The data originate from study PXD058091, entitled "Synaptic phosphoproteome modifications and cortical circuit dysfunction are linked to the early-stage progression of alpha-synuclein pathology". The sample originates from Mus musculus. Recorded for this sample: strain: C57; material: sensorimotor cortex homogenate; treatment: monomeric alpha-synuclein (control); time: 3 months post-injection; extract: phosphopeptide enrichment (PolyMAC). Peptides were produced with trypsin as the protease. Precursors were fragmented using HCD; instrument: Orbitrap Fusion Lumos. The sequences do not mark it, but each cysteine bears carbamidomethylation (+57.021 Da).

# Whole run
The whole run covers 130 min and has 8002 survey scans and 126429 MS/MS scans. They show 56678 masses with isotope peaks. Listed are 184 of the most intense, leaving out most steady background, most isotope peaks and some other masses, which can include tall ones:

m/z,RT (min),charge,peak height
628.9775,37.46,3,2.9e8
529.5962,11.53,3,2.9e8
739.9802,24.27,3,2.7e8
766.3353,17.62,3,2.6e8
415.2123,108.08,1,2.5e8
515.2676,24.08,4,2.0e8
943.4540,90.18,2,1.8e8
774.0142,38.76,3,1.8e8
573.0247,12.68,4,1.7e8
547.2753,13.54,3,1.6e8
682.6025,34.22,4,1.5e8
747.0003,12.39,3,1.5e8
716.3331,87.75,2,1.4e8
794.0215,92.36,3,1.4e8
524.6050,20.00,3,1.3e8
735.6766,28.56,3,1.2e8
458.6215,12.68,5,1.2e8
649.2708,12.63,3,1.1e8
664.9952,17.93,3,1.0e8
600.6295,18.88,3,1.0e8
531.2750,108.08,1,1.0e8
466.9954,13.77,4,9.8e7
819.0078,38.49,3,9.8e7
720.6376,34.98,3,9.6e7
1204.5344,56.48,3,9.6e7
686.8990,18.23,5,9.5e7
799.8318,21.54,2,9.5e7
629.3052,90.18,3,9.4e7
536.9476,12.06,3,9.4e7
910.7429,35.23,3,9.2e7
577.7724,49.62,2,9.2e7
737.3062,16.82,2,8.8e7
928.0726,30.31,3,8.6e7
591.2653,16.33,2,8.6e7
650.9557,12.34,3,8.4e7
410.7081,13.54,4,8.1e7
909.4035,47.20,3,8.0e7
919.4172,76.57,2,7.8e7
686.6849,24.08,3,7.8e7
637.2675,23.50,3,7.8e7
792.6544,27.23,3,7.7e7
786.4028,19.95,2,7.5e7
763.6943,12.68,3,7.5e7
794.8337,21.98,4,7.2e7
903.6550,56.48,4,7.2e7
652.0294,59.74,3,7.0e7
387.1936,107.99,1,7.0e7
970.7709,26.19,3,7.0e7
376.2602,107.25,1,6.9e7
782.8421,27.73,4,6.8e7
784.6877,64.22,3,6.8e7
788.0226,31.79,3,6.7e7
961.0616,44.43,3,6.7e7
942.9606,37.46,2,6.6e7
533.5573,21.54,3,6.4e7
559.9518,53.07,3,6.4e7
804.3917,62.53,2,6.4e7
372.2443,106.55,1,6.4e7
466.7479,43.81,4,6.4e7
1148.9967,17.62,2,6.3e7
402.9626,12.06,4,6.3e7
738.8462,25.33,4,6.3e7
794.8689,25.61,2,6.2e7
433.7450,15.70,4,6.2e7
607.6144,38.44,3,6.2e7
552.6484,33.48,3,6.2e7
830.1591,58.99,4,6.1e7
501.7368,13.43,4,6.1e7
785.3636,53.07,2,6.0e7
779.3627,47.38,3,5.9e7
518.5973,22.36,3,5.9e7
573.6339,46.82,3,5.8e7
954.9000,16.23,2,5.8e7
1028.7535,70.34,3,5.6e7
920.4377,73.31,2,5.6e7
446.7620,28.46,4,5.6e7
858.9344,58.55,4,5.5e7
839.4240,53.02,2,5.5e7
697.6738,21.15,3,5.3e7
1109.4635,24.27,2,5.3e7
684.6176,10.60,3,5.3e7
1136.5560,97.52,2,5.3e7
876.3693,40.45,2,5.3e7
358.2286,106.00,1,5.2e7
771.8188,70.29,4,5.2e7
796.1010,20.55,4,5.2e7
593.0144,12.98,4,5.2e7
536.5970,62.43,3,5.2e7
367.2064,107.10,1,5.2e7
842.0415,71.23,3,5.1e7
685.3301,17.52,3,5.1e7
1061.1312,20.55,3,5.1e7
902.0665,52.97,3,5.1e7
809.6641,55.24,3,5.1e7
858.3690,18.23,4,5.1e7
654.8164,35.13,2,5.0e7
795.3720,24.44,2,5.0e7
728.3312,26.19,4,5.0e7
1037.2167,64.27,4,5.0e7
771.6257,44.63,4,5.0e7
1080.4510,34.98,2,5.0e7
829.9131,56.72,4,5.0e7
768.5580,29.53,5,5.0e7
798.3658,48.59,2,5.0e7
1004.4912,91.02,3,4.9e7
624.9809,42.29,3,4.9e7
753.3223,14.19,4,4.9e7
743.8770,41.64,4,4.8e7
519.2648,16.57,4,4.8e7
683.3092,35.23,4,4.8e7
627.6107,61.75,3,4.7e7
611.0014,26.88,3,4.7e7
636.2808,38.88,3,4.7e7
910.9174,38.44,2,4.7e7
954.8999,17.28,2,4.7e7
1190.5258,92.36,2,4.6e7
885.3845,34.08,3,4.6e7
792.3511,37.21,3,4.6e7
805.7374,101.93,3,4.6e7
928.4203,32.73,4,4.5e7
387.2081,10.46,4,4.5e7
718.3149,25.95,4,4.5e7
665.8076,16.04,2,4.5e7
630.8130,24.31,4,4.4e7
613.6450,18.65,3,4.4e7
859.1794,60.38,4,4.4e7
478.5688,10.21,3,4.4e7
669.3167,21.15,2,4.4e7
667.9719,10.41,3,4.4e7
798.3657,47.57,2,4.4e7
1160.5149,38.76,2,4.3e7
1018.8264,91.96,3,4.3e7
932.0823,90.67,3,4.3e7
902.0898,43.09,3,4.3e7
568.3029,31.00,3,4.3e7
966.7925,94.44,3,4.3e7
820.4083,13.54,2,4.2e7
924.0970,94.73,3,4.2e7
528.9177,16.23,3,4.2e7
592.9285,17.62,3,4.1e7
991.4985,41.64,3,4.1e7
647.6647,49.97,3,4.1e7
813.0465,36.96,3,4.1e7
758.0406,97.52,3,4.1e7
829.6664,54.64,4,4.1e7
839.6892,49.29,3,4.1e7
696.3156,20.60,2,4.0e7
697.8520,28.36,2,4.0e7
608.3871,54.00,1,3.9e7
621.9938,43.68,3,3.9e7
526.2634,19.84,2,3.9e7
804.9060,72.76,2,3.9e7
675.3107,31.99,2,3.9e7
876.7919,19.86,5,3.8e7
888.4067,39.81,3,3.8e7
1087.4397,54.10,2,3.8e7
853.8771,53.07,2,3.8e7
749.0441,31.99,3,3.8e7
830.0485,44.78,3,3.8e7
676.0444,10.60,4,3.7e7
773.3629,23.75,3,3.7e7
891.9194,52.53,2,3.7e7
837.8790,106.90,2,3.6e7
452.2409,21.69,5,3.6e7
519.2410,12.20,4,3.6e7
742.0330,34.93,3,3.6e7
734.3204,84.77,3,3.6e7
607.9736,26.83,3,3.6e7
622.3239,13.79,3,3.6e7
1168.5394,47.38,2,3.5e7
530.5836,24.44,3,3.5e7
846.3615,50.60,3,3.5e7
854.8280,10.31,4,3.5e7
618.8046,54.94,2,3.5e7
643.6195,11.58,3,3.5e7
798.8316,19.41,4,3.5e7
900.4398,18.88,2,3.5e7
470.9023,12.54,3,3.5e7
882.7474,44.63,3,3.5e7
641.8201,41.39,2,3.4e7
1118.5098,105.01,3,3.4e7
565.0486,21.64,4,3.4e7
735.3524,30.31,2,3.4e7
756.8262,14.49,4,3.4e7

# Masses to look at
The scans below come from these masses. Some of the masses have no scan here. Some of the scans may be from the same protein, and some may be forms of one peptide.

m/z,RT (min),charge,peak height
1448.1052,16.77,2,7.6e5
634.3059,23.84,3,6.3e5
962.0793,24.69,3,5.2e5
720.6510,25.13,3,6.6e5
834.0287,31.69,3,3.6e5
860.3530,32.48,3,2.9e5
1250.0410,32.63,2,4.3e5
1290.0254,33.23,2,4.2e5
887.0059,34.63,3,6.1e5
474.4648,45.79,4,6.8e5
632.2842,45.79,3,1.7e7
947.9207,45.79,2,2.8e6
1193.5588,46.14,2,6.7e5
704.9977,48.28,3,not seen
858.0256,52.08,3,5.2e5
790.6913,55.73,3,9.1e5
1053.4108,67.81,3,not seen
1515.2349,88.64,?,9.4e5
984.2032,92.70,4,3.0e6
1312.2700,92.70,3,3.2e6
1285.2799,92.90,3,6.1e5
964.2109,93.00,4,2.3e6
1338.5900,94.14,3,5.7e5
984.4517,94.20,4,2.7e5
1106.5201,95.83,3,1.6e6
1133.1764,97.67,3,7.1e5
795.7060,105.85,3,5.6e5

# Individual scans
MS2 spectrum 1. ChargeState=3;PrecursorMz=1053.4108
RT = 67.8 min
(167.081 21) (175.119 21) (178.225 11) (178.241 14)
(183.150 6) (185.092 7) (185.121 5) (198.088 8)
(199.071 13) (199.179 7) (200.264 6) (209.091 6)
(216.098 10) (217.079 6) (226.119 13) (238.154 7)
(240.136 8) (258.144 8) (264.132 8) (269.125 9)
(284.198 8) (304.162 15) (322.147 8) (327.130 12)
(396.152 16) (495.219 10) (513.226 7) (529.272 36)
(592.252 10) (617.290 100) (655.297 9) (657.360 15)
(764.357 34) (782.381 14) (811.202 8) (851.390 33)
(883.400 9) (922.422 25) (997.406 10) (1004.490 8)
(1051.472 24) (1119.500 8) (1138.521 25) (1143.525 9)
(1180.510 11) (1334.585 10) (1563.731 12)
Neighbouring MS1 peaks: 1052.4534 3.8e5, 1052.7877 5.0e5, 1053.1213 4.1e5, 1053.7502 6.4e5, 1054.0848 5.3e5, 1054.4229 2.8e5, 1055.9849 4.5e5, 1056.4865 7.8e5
Peak identities: {"175.12": "y1", "304.16": "y2", "617.29": "y5", "764.36": "y6", "851.39": "y7", "922.42": "y8", "1051.47": "y9", "1180.51": "y10", "217.08": "b2", "199.07": "b2-H2O", "327.13": "b3-H2O", "513.23": "b5-H3PO4", "167.08": "internal PS-H2O", "185.09": "internal PS", "198.09": "internal SQ-H2O", "216.10": "internal SQ"}
Rank 1: ESQS(ph)VLIADGDGSEVS(ph)DEEEASFPSEER
Chance of being right: 0.40
Alternative assignments: ES(ph)QSVLIADGDGSEVS(ph)DEEEASFPSEER (0.15); ESQS(ph)VLIADGDGS(ph)EVSDEEEASFPSEER (0.15); ES(ph)QSVLIADGDGS(ph)EVSDEEEASFPSEER (0.05); something else (0.25)
The peaks do not settle the modification site.

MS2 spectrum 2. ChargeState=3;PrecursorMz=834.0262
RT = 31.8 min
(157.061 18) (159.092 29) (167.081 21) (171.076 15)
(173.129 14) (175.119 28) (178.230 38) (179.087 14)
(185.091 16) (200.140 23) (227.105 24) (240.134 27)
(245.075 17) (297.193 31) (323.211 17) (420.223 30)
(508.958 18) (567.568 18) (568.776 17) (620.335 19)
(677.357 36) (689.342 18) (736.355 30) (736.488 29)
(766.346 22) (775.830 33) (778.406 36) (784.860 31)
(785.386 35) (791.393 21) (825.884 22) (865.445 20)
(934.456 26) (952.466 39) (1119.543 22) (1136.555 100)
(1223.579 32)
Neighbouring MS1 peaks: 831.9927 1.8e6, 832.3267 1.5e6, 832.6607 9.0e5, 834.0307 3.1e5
Peak identities: {"175.12": "y1", "420.22": "y4", "620.34": "y6", "677.36": "y7", "778.41": "y8", "865.45": "y9", "952.47": "y10", "1136.56": "y12", "568.78": "y12^2+", "1223.58": "y13", "934.46": "y10-H2O", "1119.54": "y12-NH3", "167.08": "internal SP-H2O", "185.09": "internal SP", "200.14": "internal AK", "297.19": "internal PAK"}
Rank 1: S(ph)NSTETLS(ph)PAKSPSSSTGSIASSR as its M+1 isotope
Chance of being right: 0.25
Alternative assignments: SNS(ph)TETLS(ph)PAKSPSSSTGSIASSR as its M+1 isotope (0.15); SNST(ph)ETLS(ph)PAKSPSSSTGSIASSR as its M+1 isotope (0.15); SNSTET(ph)LS(ph)PAKSPSSSTGSIASSR as its M+1 isotope (0.05); something else (0.40)
The peaks do not settle the modification site.

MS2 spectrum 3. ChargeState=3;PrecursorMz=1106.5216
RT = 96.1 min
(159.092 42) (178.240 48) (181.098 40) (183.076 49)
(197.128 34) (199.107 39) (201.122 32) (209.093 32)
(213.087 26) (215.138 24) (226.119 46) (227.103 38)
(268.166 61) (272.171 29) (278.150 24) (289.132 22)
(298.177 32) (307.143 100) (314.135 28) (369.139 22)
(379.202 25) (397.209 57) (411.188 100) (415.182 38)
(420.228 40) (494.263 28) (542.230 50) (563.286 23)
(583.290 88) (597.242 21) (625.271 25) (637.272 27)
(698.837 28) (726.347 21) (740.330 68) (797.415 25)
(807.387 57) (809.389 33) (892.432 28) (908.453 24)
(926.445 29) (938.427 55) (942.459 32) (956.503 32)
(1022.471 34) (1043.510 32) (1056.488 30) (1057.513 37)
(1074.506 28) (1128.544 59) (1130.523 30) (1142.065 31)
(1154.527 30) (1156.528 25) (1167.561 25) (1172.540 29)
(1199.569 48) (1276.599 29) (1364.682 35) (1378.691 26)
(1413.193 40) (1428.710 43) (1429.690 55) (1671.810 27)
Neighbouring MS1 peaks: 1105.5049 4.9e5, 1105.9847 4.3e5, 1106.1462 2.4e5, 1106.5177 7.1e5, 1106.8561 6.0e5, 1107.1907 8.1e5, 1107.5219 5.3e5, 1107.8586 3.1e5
Peak identities: {"307.14": "y2", "420.23": "y3", "583.29": "y4", "797.42": "y6", "1057.51": "y8", "1128.54": "y9", "1199.57": "y10", "1428.71": "y12", "289.13": "y2-H2O", "908.45": "y7-H2O", "183.08": "b2-H2O", "397.21": "b4-H3PO4", "494.26": "b5-H3PO4", "807.39": "b8-H3PO4", "938.43": "b9-H3PO4", "314.14": "internal PTD", "411.19": "internal PPTD", "415.18": "internal PTTD", "542.23": "internal PPTDM"}
Rank 1: (ac)-SALT(ph)PPTDMPTPTTDKITQAAMETIYLCK
Chance of being right: 0.80
Alternative assignments: (ac)-S(ph)ALTPPTDMPTPTTDKITQAAMETIYLCK (0.05); something else (0.15)
The peaks do not settle the modification site.

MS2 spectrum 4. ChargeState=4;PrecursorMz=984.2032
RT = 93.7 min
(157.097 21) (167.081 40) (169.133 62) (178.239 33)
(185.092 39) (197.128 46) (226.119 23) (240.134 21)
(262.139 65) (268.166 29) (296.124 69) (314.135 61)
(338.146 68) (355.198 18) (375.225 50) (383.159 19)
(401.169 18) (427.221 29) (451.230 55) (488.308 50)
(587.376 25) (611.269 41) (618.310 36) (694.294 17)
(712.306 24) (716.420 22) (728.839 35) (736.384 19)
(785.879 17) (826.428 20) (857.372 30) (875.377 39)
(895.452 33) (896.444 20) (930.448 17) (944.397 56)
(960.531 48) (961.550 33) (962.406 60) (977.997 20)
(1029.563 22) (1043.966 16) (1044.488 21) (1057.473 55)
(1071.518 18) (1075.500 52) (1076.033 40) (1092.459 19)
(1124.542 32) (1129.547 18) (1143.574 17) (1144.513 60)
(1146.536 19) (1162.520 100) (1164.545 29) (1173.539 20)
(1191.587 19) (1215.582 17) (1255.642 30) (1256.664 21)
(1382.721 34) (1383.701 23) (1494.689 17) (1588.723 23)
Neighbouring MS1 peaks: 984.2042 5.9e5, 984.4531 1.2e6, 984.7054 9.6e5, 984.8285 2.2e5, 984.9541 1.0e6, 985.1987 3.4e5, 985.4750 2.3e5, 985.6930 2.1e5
Peak identities: {"262.14": "y2", "375.23": "y3", "488.31": "y4", "587.38": "y5", "716.42": "y6", "960.53": "y8", "1173.54": "y20^2+", "338.15": "b3", "451.23": "b4", "226.12": "b4^2+", "611.27": "b5", "712.31": "b6", "875.38": "b7", "962.41": "b8", "1075.50": "b9", "1162.52": "b10", "1588.72": "b14", "1029.56": "y9-H3PO4", "1124.54": "y20-H3PO4^2+", "694.29": "b6-H2O", "857.37": "b7-H2O", "944.40": "b8-H2O", "1057.47": "b9-H2O", "1144.51": "b10-H2O", "157.10": "internal SP-CO", "167.08": "internal SP-H2O", "169.13": "internal PV-CO", "185.09": "internal SP", "197.13": "internal PV", "268.17": "internal PVA", "296.12": "internal PSE-H2O", "314.14": "internal PSE", "355.20": "internal PVAS", "401.17": "internal SPSE", "427.22": "internal PSEL"}
Rank 1: AEHICTYSLSPSELPVASVEKDS(ph)PES(ph)PFEVIIDK
Chance of being right: 0.70
Alternative assignments: AEHICTYSLSPSELPVAS(ph)VEKDSPES(ph)PFEVIIDK (0.30)
The peaks do not settle the modification site.

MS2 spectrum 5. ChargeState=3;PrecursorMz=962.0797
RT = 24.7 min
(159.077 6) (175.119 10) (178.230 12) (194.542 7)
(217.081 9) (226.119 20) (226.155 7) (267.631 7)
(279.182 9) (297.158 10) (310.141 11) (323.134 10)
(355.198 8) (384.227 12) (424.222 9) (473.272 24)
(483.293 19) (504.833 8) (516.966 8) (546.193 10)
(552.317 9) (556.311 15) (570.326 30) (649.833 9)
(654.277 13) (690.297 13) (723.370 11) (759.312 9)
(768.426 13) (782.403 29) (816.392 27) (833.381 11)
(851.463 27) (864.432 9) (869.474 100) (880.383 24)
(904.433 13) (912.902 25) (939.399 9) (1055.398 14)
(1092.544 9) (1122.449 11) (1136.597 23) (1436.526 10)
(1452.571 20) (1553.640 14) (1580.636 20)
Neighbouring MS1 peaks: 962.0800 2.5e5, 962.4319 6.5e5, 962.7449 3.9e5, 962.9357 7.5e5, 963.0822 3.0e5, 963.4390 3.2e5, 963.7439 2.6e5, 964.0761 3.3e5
Peak identities: {"473.27": "y4", "654.28": "y5", "880.38": "y7", "833.38": "b7", "1122.45": "b9", "1452.57": "b12", "1580.64": "b13", "556.31": "y5-H3PO4", "782.40": "y7-H3PO4", "297.16": "internal PQA"}
Rank 1: ETVRSEMCENSEQPQAQPET(ph)PTQK
Chance of being right: 0.90

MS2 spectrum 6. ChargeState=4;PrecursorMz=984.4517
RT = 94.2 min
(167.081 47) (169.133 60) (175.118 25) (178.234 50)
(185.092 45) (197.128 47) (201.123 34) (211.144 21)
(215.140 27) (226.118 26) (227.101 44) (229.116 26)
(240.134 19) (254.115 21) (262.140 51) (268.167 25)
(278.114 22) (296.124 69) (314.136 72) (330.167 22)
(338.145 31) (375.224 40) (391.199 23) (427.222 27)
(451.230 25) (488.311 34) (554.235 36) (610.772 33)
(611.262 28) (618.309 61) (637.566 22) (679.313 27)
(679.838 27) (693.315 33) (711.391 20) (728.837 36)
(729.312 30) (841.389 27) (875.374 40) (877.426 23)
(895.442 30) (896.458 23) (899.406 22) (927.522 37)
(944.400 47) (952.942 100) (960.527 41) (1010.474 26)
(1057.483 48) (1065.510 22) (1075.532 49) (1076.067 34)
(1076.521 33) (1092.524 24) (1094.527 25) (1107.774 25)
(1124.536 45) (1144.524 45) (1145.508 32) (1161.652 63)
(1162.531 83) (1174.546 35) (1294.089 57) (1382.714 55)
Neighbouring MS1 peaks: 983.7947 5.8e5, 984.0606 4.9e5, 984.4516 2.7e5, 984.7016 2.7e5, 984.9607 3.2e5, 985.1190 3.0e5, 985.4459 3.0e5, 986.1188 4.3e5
Peak identities: {"262.14": "y2", "375.22": "y3", "488.31": "y4", "960.53": "y8", "338.15": "b3", "451.23": "b4", "226.12": "b4^2+", "611.26": "b5", "875.37": "b7", "1162.53": "b10", "1124.54": "y20-H3PO4^2+", "944.40": "b8-H2O", "1057.48": "b9-H2O", "1144.52": "b10-H2O", "729.31": "b13-H2O^2+", "268.17": "internal PVA", "296.12": "internal PSE-H2O", "314.14": "internal PSE", "330.17": "internal SEL", "427.22": "internal PSEL"}
Rank 1: AEHICTYSLSPSELPVASVEKDS(ph)PES(ph)PFEVIIDK as its M+1 isotope
Chance of being right: 0.40
Alternative assignments: AEHICTYSLSPSELPVAS(ph)VEKDSPES(ph)PFEVIIDK as its M+1 isotope (0.15); AEHICTYSLSPSELPVAS(ph)VEKDS(ph)PESPFEVIIDK as its M+1 isotope (0.10); something else (0.35)
The peaks do not settle the modification site.

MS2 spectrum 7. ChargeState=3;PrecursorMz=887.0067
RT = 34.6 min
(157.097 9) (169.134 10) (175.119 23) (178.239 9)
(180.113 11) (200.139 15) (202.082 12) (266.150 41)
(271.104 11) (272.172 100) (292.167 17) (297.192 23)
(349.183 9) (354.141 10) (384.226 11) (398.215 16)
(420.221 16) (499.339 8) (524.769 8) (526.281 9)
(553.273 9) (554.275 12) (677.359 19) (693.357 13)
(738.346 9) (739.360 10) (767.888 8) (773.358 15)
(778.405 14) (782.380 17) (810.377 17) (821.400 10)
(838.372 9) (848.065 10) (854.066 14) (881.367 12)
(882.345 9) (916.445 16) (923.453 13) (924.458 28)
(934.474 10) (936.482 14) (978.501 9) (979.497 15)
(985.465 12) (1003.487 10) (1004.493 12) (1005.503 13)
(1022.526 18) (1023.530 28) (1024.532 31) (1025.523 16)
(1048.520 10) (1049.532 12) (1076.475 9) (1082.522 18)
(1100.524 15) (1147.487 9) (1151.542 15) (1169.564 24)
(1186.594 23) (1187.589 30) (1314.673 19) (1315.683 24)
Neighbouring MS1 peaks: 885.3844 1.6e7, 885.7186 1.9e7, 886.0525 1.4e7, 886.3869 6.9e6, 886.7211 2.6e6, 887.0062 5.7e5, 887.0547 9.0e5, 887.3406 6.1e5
Peak identities: {"175.12": "y1", "349.18": "y3", "420.22": "y4", "677.36": "y7", "778.41": "y8", "202.08": "b2", "271.10": "b3-H3PO4"}
Rank 1: SNS(ph)TET(ph)LSPAKS(ph)PSSS(ph)TGSIASSR
Chance of being right: 0.15
Alternative assignments: SNS(ph)T(ph)ETLSPAKS(ph)PSSS(ph)TGSIASSR (0.10); SNS(ph)TET(ph)LSPAKS(ph)PSS(ph)STGSIASSR (0.10); SNS(ph)TET(ph)LS(ph)PAKS(ph)PSSSTGSIASSR (0.10); something else (0.55)
The peaks do not settle the modification site.

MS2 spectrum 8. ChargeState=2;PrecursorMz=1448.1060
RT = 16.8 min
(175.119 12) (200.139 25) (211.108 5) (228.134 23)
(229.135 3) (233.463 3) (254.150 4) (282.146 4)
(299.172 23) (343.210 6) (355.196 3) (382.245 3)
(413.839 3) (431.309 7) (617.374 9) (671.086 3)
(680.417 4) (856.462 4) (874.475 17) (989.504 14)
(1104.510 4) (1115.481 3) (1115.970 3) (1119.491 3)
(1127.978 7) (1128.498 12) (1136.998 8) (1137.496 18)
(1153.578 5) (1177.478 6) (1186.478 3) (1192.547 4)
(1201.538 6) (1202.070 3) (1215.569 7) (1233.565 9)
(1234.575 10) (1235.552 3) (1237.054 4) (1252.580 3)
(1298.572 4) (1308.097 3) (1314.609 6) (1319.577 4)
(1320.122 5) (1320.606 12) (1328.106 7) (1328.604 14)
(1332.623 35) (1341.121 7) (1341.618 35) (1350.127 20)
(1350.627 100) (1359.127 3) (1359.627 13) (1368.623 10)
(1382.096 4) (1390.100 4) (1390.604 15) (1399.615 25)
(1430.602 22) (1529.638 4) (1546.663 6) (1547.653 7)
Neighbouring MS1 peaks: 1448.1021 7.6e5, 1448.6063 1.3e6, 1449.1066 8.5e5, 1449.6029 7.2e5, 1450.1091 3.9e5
Peak identities: {"175.12": "y1", "431.31": "y3", "617.37": "y5", "874.48": "y7", "989.50": "y8", "1233.57": "y10", "228.13": "b2", "299.17": "b3", "856.46": "y7-H2O", "1215.57": "y10-H2O", "1546.66": "y13-H3PO4", "211.11": "b2-NH3", "282.15": "b3-NH3", "1153.58": "b12-H3PO4", "200.14": "a2", "254.15": "internal PGV", "355.20": "internal PGVT", "382.25": "internal KPGV", "1234.58": "y10 M+1"}
Rank 1: NLAKPGVTS(ph)TSDS(ph)EDEDDQEGEKKR
Chance of being right: 0.30
Alternative assignments: NLAKPGVTSTS(ph)DS(ph)EDEDDQEGEKKR (0.30); NLAKPGVT(ph)STSDS(ph)EDEDDQEGEKKR (0.20); NLAKPGVTST(ph)SDS(ph)EDEDDQEGEKKR (0.15)
The peaks do not settle the modification site.

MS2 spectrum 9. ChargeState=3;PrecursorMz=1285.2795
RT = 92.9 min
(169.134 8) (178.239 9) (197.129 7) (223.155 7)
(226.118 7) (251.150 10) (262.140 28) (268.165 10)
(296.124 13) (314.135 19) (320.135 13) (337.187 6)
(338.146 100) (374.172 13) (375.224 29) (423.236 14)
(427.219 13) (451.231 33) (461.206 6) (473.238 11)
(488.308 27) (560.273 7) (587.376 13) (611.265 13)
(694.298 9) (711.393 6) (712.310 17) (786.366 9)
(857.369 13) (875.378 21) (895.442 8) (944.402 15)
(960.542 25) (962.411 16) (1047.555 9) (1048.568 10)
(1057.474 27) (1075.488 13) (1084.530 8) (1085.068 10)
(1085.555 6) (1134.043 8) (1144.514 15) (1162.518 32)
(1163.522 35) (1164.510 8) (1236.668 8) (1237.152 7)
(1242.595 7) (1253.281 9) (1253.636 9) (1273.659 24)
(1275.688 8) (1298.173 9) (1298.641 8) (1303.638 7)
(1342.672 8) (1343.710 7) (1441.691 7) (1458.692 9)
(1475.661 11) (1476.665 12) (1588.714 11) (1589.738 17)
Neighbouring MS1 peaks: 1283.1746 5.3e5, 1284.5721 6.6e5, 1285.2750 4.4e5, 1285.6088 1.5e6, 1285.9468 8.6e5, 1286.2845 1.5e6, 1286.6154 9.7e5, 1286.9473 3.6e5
Peak identities: {"262.14": "y2", "375.22": "y3", "488.31": "y4", "587.38": "y5", "960.54": "y8", "1273.66": "y11", "338.15": "b3", "451.23": "b4", "226.12": "b4^2+", "611.27": "b5", "712.31": "b6", "875.38": "b7", "962.41": "b8", "1075.49": "b9", "1162.52": "b10", "1475.66": "b13", "1588.71": "b14", "423.24": "y7-H2O^2+", "320.14": "b3-H2O", "694.30": "b6-H2O", "857.37": "b7-H2O", "944.40": "b8-H2O", "1057.47": "b9-H2O", "1144.51": "b10-H2O", "169.13": "internal PV-CO", "197.13": "internal PV", "223.16": "internal HI-CO", "251.15": "internal HI", "268.17": "internal PVA", "296.12": "internal PSE-H2O", "314.14": "internal PSE", "374.17": "internal PFE", "427.22": "internal PSEL", "461.21": "internal ESPF", "473.24": "internal PFEV", "1163.52": "b10 M+1", "1476.67": "b13 M+1"}
Rank 1: AEHICTYSLSPSELPVASVEKDS(ph)PESPFEVIIDK
Chance of being right: 0.90
Alternative assignments: AEHICTYSLSPSELPVAS(ph)VEKDSPESPFEVIIDK (0.05)
The peaks do not settle the modification site.

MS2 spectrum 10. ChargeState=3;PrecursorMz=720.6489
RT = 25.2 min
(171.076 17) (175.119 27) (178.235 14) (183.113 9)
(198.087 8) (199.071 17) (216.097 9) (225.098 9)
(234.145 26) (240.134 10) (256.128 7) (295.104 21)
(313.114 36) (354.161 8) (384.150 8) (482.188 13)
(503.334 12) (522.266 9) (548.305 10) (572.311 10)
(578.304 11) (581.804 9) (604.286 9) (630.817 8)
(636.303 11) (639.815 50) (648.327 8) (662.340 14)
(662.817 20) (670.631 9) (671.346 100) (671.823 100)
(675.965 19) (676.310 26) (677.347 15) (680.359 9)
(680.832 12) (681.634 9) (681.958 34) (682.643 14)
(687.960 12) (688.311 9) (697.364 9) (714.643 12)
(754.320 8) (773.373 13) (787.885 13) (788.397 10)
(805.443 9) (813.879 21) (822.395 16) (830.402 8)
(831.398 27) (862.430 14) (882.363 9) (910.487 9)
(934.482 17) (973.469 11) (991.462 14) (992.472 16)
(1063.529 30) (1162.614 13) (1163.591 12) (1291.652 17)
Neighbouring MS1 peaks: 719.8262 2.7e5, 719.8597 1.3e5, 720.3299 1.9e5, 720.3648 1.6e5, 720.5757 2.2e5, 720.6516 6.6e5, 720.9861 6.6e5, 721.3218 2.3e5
Peak identities: {"234.15": "y2", "548.31": "y5", "677.35": "y6", "805.44": "y7", "934.48": "y8", "1063.53": "y9", "1162.61": "y10", "581.80": "y10^2+", "1291.65": "y11", "216.10": "b2", "787.89": "y14-H3PO4^2+", "831.40": "y15-H3PO4^2+", "198.09": "b2-H2O", "199.07": "b2-NH3", "313.11": "b3-NH3", "384.15": "b4-NH3", "714.64": "parent-H2O^3+"}
Rank 1: QSNASS(ph)DVEVEEKETNVSK
Chance of being right: 0.85
Alternative assignments: QSNAS(ph)SDVEVEEKETNVSK (0.15)
The peaks do not settle the modification site.

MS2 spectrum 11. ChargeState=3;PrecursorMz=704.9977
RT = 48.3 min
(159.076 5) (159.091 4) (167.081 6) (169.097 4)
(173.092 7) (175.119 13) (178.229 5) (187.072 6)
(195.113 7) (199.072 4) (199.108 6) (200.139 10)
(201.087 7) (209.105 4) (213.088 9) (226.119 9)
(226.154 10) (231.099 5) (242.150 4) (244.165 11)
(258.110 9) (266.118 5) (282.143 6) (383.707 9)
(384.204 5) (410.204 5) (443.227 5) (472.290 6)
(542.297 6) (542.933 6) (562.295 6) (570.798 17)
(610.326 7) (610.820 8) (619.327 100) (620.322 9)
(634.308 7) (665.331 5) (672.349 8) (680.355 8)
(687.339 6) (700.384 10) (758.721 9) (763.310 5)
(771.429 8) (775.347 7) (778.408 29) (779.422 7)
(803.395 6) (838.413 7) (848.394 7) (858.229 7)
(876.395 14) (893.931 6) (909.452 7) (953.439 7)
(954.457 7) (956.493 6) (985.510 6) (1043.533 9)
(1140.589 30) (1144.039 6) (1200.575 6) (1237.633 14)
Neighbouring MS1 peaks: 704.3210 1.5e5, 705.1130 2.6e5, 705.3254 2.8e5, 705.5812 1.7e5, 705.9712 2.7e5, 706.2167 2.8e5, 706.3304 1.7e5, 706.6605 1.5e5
Peak identities: no assignments
Rank 1: unidentified

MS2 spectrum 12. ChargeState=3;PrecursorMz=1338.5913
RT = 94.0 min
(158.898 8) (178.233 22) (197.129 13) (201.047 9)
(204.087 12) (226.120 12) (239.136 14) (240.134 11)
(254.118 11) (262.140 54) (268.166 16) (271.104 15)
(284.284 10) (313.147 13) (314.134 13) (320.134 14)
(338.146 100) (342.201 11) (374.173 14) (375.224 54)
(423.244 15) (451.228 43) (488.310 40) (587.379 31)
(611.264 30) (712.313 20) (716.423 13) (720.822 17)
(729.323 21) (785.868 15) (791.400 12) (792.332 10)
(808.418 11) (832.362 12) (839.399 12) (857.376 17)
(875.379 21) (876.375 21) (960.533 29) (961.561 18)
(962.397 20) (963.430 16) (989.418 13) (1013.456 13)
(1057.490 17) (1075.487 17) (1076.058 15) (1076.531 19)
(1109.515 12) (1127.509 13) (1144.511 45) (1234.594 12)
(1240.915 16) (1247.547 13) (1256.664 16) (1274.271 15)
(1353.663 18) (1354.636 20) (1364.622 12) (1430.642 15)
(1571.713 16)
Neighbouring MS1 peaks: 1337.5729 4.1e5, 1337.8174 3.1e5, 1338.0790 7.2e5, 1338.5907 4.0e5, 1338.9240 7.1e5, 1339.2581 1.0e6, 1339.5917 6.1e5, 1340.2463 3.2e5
Against scan 9, the neutral mass is about 159.94 Da heavier. Recurring here: scan 9's b7, b8, b9, y2, y3, y4, y5 and y8.
Peak identities: {"262.14": "y2", "375.22": "y3", "488.31": "y4", "587.38": "y5", "716.42": "y6", "960.53": "y8", "338.15": "b3", "451.23": "b4", "226.12": "b4^2+", "611.26": "b5", "712.31": "b6", "875.38": "b7", "962.40": "b8", "1075.49": "b9", "1247.55": "b22^2+", "423.24": "y7-H2O^2+", "1109.52": "y9-H2O", "320.13": "b3-H2O", "857.38": "b7-H2O", "1057.49": "b9-H2O", "1144.51": "b10-H3PO4", "729.32": "b13-H3PO4^2+", "785.87": "b14-H3PO4^2+", "197.13": "internal PV", "268.17": "internal PVA", "314.13": "internal PSE", "342.20": "internal EVI", "374.17": "internal PFE", "876.38": "b7 M+1"}
Rank 1: AEHICTYSLS(ph)PSELPVASVEKDS(ph)PES(ph)PFEVIIDK
Chance of being right: 0.60
Alternative assignments: AEHICTYSLS(ph)PSELPVAS(ph)VEKDSPES(ph)PFEVIIDK (0.20); AEHICTYSLSPS(ph)ELPVASVEKDS(ph)PES(ph)PFEVIIDK (0.05); AEHICTYSLS(ph)PSELPVAS(ph)VEKDS(ph)PESPFEVIIDK (0.05)
The peaks do not settle the modification site.

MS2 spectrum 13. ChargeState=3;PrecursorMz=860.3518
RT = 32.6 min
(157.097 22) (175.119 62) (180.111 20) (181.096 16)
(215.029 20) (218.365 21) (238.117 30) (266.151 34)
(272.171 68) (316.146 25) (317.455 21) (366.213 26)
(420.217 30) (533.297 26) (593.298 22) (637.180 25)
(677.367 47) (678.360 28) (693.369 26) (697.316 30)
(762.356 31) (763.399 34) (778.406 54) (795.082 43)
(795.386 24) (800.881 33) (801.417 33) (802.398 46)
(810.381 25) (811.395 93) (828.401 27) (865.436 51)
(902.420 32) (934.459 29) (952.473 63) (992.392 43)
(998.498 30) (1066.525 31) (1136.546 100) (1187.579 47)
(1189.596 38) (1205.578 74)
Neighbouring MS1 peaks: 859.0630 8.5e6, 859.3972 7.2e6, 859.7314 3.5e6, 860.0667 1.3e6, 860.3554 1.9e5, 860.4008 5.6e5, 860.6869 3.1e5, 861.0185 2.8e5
Peak identities: {"175.12": "y1", "420.22": "y4", "533.30": "y5", "677.37": "y7", "778.41": "y8", "865.44": "y9", "952.47": "y10", "1136.55": "y12", "934.46": "y10-H2O", "1205.58": "y13-H3PO4"}
Rank 1: S(ph)NS(ph)TETLSPAKS(ph)PSSSTGSIASSR
Chance of being right: 0.25
Alternative assignments: S(ph)NST(ph)ETLSPAKS(ph)PSSSTGSIASSR (0.25); SNS(ph)T(ph)ETLSPAKS(ph)PSSSTGSIASSR (0.15); S(ph)NS(ph)TETLS(ph)PAKSPSSSTGSIASSR (0.10); something else (0.25)
The peaks do not settle the modification site.

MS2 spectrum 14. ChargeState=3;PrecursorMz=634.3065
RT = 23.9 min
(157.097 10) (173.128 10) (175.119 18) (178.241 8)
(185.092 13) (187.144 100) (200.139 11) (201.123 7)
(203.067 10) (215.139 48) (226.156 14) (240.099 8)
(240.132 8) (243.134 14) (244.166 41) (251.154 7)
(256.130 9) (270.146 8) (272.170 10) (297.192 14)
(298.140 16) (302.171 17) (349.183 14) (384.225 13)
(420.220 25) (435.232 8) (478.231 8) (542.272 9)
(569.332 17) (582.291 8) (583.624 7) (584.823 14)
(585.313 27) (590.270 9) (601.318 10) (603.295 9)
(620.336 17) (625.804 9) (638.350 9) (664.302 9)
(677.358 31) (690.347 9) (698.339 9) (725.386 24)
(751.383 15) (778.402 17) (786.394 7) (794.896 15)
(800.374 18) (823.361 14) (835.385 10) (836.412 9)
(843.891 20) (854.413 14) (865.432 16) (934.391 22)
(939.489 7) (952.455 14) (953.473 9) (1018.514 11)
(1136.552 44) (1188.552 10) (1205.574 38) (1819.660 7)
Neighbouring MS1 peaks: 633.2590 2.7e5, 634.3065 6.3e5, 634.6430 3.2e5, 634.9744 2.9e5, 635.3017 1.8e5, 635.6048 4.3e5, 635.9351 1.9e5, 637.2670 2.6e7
Peak identities: {"175.12": "y1", "349.18": "y3", "420.22": "y4", "620.34": "y6", "677.36": "y7", "778.40": "y8", "865.43": "y9", "1136.55": "y12", "800.37": "y16^2+", "843.89": "y17^2+", "215.14": "b2", "302.17": "b3", "1205.57": "y13-H3PO4", "603.30": "y13-H3PO4^2+", "751.38": "y16-H3PO4^2+", "794.90": "y17-H3PO4^2+", "187.14": "a2", "157.10": "internal SP-CO", "173.13": "internal LS-CO", "185.09": "internal SP", "200.14": "internal AK", "201.12": "internal LS", "256.13": "internal SPA", "297.19": "internal PAK", "384.23": "internal SPAK"}
Rank 1: TLSPAKS(ph)PSSSTGSIASSR
Chance of being right: 0.95

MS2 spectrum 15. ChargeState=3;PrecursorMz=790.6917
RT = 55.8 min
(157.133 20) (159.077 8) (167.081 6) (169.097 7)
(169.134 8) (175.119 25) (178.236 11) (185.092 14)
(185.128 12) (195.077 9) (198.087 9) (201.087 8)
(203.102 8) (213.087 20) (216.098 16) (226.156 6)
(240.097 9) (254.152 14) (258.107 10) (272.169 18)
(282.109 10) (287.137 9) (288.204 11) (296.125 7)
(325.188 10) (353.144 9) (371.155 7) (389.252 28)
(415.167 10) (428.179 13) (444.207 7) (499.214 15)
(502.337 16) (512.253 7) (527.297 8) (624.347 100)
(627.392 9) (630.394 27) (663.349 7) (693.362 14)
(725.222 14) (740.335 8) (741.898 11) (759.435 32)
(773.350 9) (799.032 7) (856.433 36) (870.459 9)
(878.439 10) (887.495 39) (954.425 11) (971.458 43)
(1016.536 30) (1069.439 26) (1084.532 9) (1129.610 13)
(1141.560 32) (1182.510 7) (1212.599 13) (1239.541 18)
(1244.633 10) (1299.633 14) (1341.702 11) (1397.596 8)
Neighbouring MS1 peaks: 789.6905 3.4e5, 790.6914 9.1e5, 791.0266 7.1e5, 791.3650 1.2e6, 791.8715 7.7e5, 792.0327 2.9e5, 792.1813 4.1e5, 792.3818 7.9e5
Peak identities: {"175.12": "y1", "288.20": "y2", "389.25": "y3", "502.34": "y4", "630.39": "y5", "759.44": "y6", "887.50": "y7", "1016.54": "y8", "1129.61": "y9", "1341.70": "y11", "870.46": "y7-NH3", "878.44": "y15-H3PO4^2+", "954.43": "y16-NH3^2+", "213.09": "b2-H2O", "371.16": "b4-H2O", "428.18": "b5-H2O", "499.21": "b6-H2O", "203.10": "a2", "198.09": "internal TGG-H2O", "216.10": "internal TGG", "287.14": "internal TGGA", "725.22": "internal PTM(ox)S(ph)PD"}
Rank 1: ETTGGAPTM(ox)S(ph)PDLEQEQLTIR
Chance of being right: 0.80
Alternative assignments: ETTGGAPT(ph)M(ox)SPDLEQEQLTIR (0.10)
The peaks do not settle the modification site.

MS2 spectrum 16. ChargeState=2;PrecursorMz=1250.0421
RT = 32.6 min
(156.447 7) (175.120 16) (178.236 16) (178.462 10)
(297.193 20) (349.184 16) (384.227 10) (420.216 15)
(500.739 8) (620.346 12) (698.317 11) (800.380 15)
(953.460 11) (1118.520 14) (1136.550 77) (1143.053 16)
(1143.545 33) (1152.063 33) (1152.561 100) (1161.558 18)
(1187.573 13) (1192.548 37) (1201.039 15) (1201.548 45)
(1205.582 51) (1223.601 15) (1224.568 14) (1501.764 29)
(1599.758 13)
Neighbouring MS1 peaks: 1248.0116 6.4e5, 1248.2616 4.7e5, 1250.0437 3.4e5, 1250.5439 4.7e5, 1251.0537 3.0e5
Peak identities: {"175.12": "y1", "349.18": "y3", "420.22": "y4", "620.35": "y6", "1136.55": "y12", "1599.76": "y16", "800.38": "y16^2+", "1205.58": "y13-H3PO4", "1501.76": "y16-H3PO4", "1201.04": "parent-H3PO4^2+", "297.19": "internal PAK"}
Rank 1: SNSTETLS(ph)PAKS(ph)PSSSTGSIASSR
Chance of being right: 0.45
Alternative assignments: SNS(ph)TETLSPAKS(ph)PSSSTGSIASSR (0.15); S(ph)NSTETLSPAKS(ph)PSSSTGSIASSR (0.15); SNSTET(ph)LSPAKS(ph)PSSSTGSIASSR (0.10); something else (0.15)
The peaks do not settle the modification site.

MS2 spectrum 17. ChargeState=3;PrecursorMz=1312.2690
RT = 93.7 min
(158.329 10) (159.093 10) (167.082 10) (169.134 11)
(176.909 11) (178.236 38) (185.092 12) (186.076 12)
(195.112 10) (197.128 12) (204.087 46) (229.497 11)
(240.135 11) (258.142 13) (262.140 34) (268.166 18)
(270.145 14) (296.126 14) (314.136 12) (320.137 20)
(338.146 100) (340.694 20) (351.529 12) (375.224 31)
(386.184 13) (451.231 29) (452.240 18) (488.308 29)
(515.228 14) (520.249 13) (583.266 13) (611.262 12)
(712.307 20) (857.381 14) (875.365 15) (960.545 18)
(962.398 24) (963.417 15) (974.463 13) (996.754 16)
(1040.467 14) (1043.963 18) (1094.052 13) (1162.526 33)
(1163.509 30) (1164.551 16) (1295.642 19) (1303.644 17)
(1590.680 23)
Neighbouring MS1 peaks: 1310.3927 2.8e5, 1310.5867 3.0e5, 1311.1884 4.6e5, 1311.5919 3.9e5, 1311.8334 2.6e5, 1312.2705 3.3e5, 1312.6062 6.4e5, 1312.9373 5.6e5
Peak identities: {"262.14": "y2", "375.22": "y3", "488.31": "y4", "960.55": "y8", "338.15": "b3", "451.23": "b4", "611.26": "b5", "712.31": "b6", "875.37": "b7", "962.40": "b8", "1162.53": "b10", "320.14": "b3-H2O", "583.27": "a5", "268.17": "internal PVA", "296.13": "internal PSE-H2O", "314.14": "internal PSE"}
Rank 1: AEHICTYSLSPSELPVASVEKDS(ph)PES(ph)PFEVIIDK as its M+1 isotope
Chance of being right: 0.35
Alternative assignments: AEHICTYSLSPS(ph)ELPVASVEKDSPES(ph)PFEVIIDK as its M+1 isotope (0.20); AEHICTYSLSPS(ph)ELPVASVEKDS(ph)PESPFEVIIDK as its M+1 isotope (0.10); AEHICTYSLSPSELPVAS(ph)VEKDSPES(ph)PFEVIIDK as its M+1 isotope (0.10); something else (0.25)
The peaks do not settle the modification site.

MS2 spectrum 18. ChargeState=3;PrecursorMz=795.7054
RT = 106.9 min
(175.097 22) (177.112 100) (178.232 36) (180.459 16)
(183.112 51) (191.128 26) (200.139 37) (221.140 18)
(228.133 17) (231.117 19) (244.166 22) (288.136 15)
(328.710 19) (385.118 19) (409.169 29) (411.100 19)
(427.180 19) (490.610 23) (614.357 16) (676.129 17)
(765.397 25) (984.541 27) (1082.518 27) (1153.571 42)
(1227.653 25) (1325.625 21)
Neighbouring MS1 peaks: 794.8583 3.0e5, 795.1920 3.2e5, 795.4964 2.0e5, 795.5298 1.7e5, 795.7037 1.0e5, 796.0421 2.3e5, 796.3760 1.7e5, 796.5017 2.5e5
Peak identities: {"244.17": "y2", "1082.52": "y10", "1153.57": "y11", "1325.63": "y13", "228.13": "b2", "984.54": "y10-H3PO4", "1227.65": "y13-H3PO4", "427.18": "b4-NH3", "200.14": "a2", "288.14": "internal GMV"}
Rank 1: QVDTEEAGMVTAATASNVKAS(ph)PK
Chance of being right: 0.45
Alternative assignments: QVDTEEAGMVTAATAS(ph)NVKASPK (0.10); something else (0.45)
The peaks do not settle the modification site.

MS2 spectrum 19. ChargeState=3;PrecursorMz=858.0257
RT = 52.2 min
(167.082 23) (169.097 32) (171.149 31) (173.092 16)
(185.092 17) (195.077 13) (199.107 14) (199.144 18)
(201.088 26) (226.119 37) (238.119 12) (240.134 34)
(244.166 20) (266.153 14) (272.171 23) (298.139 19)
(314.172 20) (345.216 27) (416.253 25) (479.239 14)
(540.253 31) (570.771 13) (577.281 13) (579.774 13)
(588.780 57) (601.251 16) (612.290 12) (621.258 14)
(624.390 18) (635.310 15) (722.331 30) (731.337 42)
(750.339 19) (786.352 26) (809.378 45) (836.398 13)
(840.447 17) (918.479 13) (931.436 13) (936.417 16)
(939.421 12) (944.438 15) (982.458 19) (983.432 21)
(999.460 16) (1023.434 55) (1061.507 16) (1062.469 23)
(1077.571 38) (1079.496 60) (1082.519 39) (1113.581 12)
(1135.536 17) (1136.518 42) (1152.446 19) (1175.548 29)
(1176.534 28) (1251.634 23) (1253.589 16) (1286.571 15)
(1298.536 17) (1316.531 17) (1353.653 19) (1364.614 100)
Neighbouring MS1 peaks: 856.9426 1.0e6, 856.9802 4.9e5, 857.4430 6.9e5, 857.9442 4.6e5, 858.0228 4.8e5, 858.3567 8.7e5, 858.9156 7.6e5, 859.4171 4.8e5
Peak identities: {"479.24": "y5", "982.46": "y11", "1079.50": "y12", "540.25": "y12^2+", "1176.53": "y13", "588.78": "y13^2+", "1061.51": "y12-H2O", "1062.47": "y12-NH3", "579.77": "y13-H2O^2+", "266.15": "b3-NH3", "786.35": "b8-H3PO4", "1298.54": "b12-H3PO4"}
Rank 1: KPGDGDS(ph)FYSDFPPGGSTNSASSSK
Chance of being right: 0.40
Alternative assignments: KPGDGDSFYS(ph)DFPPGGSTNSASSSK (0.15); KPGDGDSFY(ph)SDFPPGGSTNSASSSK (0.05); something else (0.40)
The peaks do not settle the modification site.

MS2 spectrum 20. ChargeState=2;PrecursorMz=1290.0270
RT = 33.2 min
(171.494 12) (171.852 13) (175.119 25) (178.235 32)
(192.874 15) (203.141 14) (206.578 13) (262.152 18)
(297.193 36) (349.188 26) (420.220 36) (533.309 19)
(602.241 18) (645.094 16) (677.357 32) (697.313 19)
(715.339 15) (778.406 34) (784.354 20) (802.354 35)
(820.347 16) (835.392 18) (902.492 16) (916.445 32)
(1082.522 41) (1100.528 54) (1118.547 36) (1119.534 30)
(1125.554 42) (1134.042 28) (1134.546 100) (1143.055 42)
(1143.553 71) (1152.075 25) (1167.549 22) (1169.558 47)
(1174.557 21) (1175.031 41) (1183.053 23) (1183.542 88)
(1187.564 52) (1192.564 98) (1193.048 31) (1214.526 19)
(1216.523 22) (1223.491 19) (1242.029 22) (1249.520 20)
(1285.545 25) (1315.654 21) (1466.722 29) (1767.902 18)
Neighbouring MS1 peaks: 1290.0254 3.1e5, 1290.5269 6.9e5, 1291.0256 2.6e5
Against scan 14, this peptide measures about 678.14 Da heavier. Shared peaks include scan 14's y1, y3, y4, y7 and y8.
Peak identities: {"175.12": "y1", "262.15": "y2", "349.19": "y3", "420.22": "y4", "533.31": "y5", "677.36": "y7", "778.41": "y8", "1216.52": "y12", "1118.55": "y12-H3PO4", "1285.55": "y13-H3PO4", "602.24": "b6-H3PO4", "802.35": "b8-H3PO4", "297.19": "internal PAK"}
Rank 1: S(ph)NSTETLSPAKS(ph)PS(ph)SSTGSIASSR
Chance of being right: 0.85
Alternative assignments: SNS(ph)TETLSPAKS(ph)PS(ph)SSTGSIASSR (0.15)
The peaks do not settle the modification site.

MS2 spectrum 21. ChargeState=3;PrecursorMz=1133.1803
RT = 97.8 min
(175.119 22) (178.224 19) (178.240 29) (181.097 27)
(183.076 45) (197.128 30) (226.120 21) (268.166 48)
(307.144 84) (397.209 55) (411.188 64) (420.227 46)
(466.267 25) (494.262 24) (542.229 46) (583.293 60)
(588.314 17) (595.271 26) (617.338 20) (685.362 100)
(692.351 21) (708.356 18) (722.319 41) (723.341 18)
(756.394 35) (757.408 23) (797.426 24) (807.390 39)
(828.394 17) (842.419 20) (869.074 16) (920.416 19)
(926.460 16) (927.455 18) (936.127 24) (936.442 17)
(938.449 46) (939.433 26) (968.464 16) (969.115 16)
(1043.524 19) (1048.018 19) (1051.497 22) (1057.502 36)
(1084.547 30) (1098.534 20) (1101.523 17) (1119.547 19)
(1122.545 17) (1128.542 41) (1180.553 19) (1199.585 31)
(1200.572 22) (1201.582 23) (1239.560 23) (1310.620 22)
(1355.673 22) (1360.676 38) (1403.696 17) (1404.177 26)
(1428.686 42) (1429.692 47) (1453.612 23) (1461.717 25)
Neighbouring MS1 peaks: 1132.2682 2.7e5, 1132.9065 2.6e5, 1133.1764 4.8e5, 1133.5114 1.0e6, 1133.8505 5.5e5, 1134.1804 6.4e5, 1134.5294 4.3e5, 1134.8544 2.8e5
Peak identities: {"307.14": "y2", "420.23": "y3", "583.29": "y4", "797.43": "y6", "926.46": "y7", "1057.50": "y8", "1128.54": "y9", "1199.59": "y10", "1428.69": "y12", "1310.62": "y11-NH3", "183.08": "b2-H2O", "397.21": "b4-H3PO4", "494.26": "b5-H3PO4", "692.35": "b7-H3PO4", "807.39": "b8-H3PO4", "936.44": "b17-H3PO4^2+", "411.19": "internal PPTD", "542.23": "internal PPTDM", "1429.69": "y12 M+1"}
Rank 1: (ac)-SALT(ph)PPTDMPT(ph)PTTDKITQAAMETIYLCK
Chance of being right: 0.50
Alternative assignments: (ac)-SALT(ph)PPTDMPTPT(ph)TDKITQAAMETIYLCK (0.15); (ac)-SALT(ph)PPTDMPTPTT(ph)DKITQAAMETIYLCK (0.10); something else (0.25)
The peaks do not settle the modification site.

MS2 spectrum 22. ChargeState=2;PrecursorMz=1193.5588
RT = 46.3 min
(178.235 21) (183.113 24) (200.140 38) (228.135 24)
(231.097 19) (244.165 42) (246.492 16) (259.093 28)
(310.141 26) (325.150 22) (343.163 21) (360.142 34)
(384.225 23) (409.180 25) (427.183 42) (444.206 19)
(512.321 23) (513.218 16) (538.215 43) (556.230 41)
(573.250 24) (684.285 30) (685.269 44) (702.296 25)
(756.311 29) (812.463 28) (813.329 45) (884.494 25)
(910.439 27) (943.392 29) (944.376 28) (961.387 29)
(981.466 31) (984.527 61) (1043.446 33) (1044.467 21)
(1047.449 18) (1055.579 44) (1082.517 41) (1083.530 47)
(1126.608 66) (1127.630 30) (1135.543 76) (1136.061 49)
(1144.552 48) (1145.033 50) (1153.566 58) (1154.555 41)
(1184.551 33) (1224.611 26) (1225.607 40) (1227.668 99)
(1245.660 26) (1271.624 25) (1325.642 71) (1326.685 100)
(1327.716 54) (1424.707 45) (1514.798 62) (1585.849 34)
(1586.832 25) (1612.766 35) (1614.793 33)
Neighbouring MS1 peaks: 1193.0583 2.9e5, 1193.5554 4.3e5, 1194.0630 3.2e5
Peak identities: {"244.17": "y2", "910.44": "y8", "981.47": "y9", "1082.52": "y10", "1153.57": "y11", "1224.61": "y12", "1325.64": "y13", "1424.71": "y14", "1612.77": "y16", "228.14": "b2", "343.16": "b3", "444.21": "b4", "573.25": "b5", "702.30": "b6", "961.39": "b9", "384.23": "y4-H3PO4", "512.32": "y5-H3PO4", "812.46": "y8-H3PO4", "1055.58": "y11-H3PO4", "1135.54": "y11-H2O", "1126.61": "y12-H3PO4", "1227.67": "y13-H3PO4", "1514.80": "y16-H3PO4", "1585.85": "y17-H3PO4", "325.15": "b3-H2O", "427.18": "b4-NH3", "556.23": "b5-NH3", "684.29": "b6-H2O", "685.27": "b6-NH3", "756.31": "b7-NH3", "813.33": "b8-NH3", "943.39": "b9-H2O", "944.38": "b9-NH3", "1043.45": "b10-NH3", "200.14": "a2", "1184.55": "parent-NH3^2+", "231.10": "internal TE", "259.09": "internal EE", "360.14": "internal TEE", "1225.61": "y12 M+1"}
Rank 1: QVDTEEAGMVTAATASNVKAS(ph)PK as its M+1 isotope
Chance of being right: 0.99

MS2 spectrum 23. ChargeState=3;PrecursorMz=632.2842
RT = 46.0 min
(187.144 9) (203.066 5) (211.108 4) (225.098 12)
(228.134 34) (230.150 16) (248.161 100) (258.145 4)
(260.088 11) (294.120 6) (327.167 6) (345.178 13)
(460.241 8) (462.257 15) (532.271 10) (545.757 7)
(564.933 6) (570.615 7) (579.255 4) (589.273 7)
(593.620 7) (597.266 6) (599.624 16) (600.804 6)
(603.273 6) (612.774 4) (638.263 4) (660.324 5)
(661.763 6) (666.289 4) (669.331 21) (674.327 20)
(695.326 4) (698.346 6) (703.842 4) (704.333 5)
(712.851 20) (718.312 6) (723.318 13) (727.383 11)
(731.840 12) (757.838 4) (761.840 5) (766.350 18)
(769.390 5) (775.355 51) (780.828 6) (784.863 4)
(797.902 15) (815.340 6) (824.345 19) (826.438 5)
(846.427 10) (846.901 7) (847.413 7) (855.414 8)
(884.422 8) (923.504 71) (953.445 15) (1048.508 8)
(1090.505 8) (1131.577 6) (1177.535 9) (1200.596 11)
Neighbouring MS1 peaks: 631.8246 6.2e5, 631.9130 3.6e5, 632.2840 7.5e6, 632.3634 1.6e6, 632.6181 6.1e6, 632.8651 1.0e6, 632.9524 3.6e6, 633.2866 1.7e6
Peak identities: {"248.16": "y2", "460.24": "y4", "1131.58": "y9", "761.84": "y12^2+", "846.90": "y14^2+", "564.93": "y14^3+", "603.27": "y15^3+", "203.07": "b2", "260.09": "b3", "597.27": "b6", "661.76": "b11^2+", "718.31": "b12^2+", "824.35": "b14^2+", "230.15": "y2-H2O", "345.18": "y3-H2O", "1200.60": "y10-H3PO4", "600.80": "y10-H3PO4^2+", "669.33": "y11-H3PO4^2+", "712.85": "y12-H3PO4^2+", "769.39": "y13-H3PO4^2+", "797.90": "y14-H3PO4^2+", "855.41": "y15-H3PO4^2+", "579.26": "b6-H2O", "666.29": "b7-H3PO4", "612.77": "b11-H3PO4^2+", "775.36": "b14-H3PO4^2+", "815.34": "b14-H2O^2+", "599.62": "parent-H3PO4^3+", "225.10": "internal SH", "258.15": "internal GLS"}
Rank 1: SN(deam)GLSHS(ph)WSERIPDTK
Chance of being right: 0.90

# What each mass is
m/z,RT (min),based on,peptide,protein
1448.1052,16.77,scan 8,NLAKPGVTS(ph)TSDS(ph)EDEDDQEGEKKR (site uncertain),Psip1
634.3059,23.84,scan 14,TLSPAKS(ph)PSSSTGSIASSR,Adam22
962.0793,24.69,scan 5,ETVRSEMCENSEQPQAQPET(ph)PTQK,Rtn3
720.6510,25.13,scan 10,QSNASS(ph)DVEVEEKETNVSK (site uncertain),Psip1
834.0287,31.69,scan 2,S(ph)NSTETLS(ph)PAKSPSSSTGSIASSR as its M+1 isotope (only a guess),"Adam22, if the peptide is right"
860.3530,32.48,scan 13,S(ph)NS(ph)TETLSPAKS(ph)PSSSTGSIASSR (only a guess),"Adam22, if the peptide is right"
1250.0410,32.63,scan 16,SNSTETLS(ph)PAKS(ph)PSSSTGSIASSR (only a guess),"Adam22, if the peptide is right"
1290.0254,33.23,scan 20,S(ph)NSTETLSPAKS(ph)PS(ph)SSTGSIASSR (site uncertain),Adam22
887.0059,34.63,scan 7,SNS(ph)TET(ph)LSPAKS(ph)PSSS(ph)TGSIASSR (only a guess),"Adam22, if the peptide is right"
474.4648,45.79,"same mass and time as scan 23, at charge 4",SN(deam)GLSHS(ph)WSERIPDTK,Adam22
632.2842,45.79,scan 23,SN(deam)GLSHS(ph)WSERIPDTK,Adam22
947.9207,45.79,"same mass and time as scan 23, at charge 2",SN(deam)GLSHS(ph)WSERIPDTK,Adam22
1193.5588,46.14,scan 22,QVDTEEAGMVTAATASNVKAS(ph)PK as its M+1 isotope,Psip1
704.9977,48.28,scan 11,unknown,-
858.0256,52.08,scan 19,KPGDGDS(ph)FYSDFPPGGSTNSASSSK (only a guess),"Adam22, if the peptide is right"
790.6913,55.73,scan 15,ETTGGAPTM(ox)S(ph)PDLEQEQLTIR (site uncertain),Rtn3
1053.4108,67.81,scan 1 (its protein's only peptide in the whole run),ESQS(ph)VLIADGDGSEVS(ph)DEEEASFPSEER (only a guess),"Gak, if the peptide is right (rests on one peptide)"
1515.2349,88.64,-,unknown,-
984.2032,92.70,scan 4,AEHICTYSLSPSELPVASVEKDS(ph)PES(ph)PFEVIIDK (site uncertain),Rtn3
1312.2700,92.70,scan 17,AEHICTYSLSPSELPVASVEKDS(ph)PES(ph)PFEVIIDK as its M+1 isotope (only a guess),"Rtn3, if the peptide is right"
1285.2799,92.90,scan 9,AEHICTYSLSPSELPVASVEKDS(ph)PESPFEVIIDK (site uncertain),Rtn3
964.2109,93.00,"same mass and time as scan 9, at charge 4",AEHICTYSLSPSELPVASVEKDS(ph)PESPFEVIIDK (site uncertain),Rtn3
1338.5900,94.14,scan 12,AEHICTYSLS(ph)PSELPVASVEKDS(ph)PES(ph)PFEVIIDK (site uncertain),Rtn3
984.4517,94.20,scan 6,AEHICTYSLSPSELPVASVEKDS(ph)PES(ph)PFEVIIDK as its M+1 isotope (only a guess),"Rtn3, if the peptide is right"
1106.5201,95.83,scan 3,(ac)-SALT(ph)PPTDMPTPTTDKITQAAMETIYLCK (site uncertain),Rufy3
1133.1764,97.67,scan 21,(ac)-SALT(ph)PPTDMPT(ph)PTTDKITQAAMETIYLCK (uncertain),"Rufy3, if the peptide is right"
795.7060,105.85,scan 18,QVDTEEAGMVTAATASNVKAS(ph)PK (only a guess),"Psip1, if the peptide is right"

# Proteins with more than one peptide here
- Scans 4, 5, 9, 12 and 15: 3 peptides of Reticulon-3 (Rtn3, Q9ES97). These scans cover residues 208-241, 505-528 and 664-684 of its 964 residues. Scans 6 and 17 may belong here too.
- Scans 8, 10 and 22: 3 peptides of PC4 and SFRS1-interacting protein (Psip1, Q99JF8). These scans cover residues 101-119, 156-178 and 262-286 of its 528 residues. Scan 18 may belong here too.
- Scans 14, 20 and 23: 3 peptides of Disintegrin and metalloproteinase domain-containing protein 22 (Adam22, Q9R1V6). These scans cover residues 802-817 and 853-876 of its 904 residues. Scans 2, 7, 13, 16 and 19 may belong here too.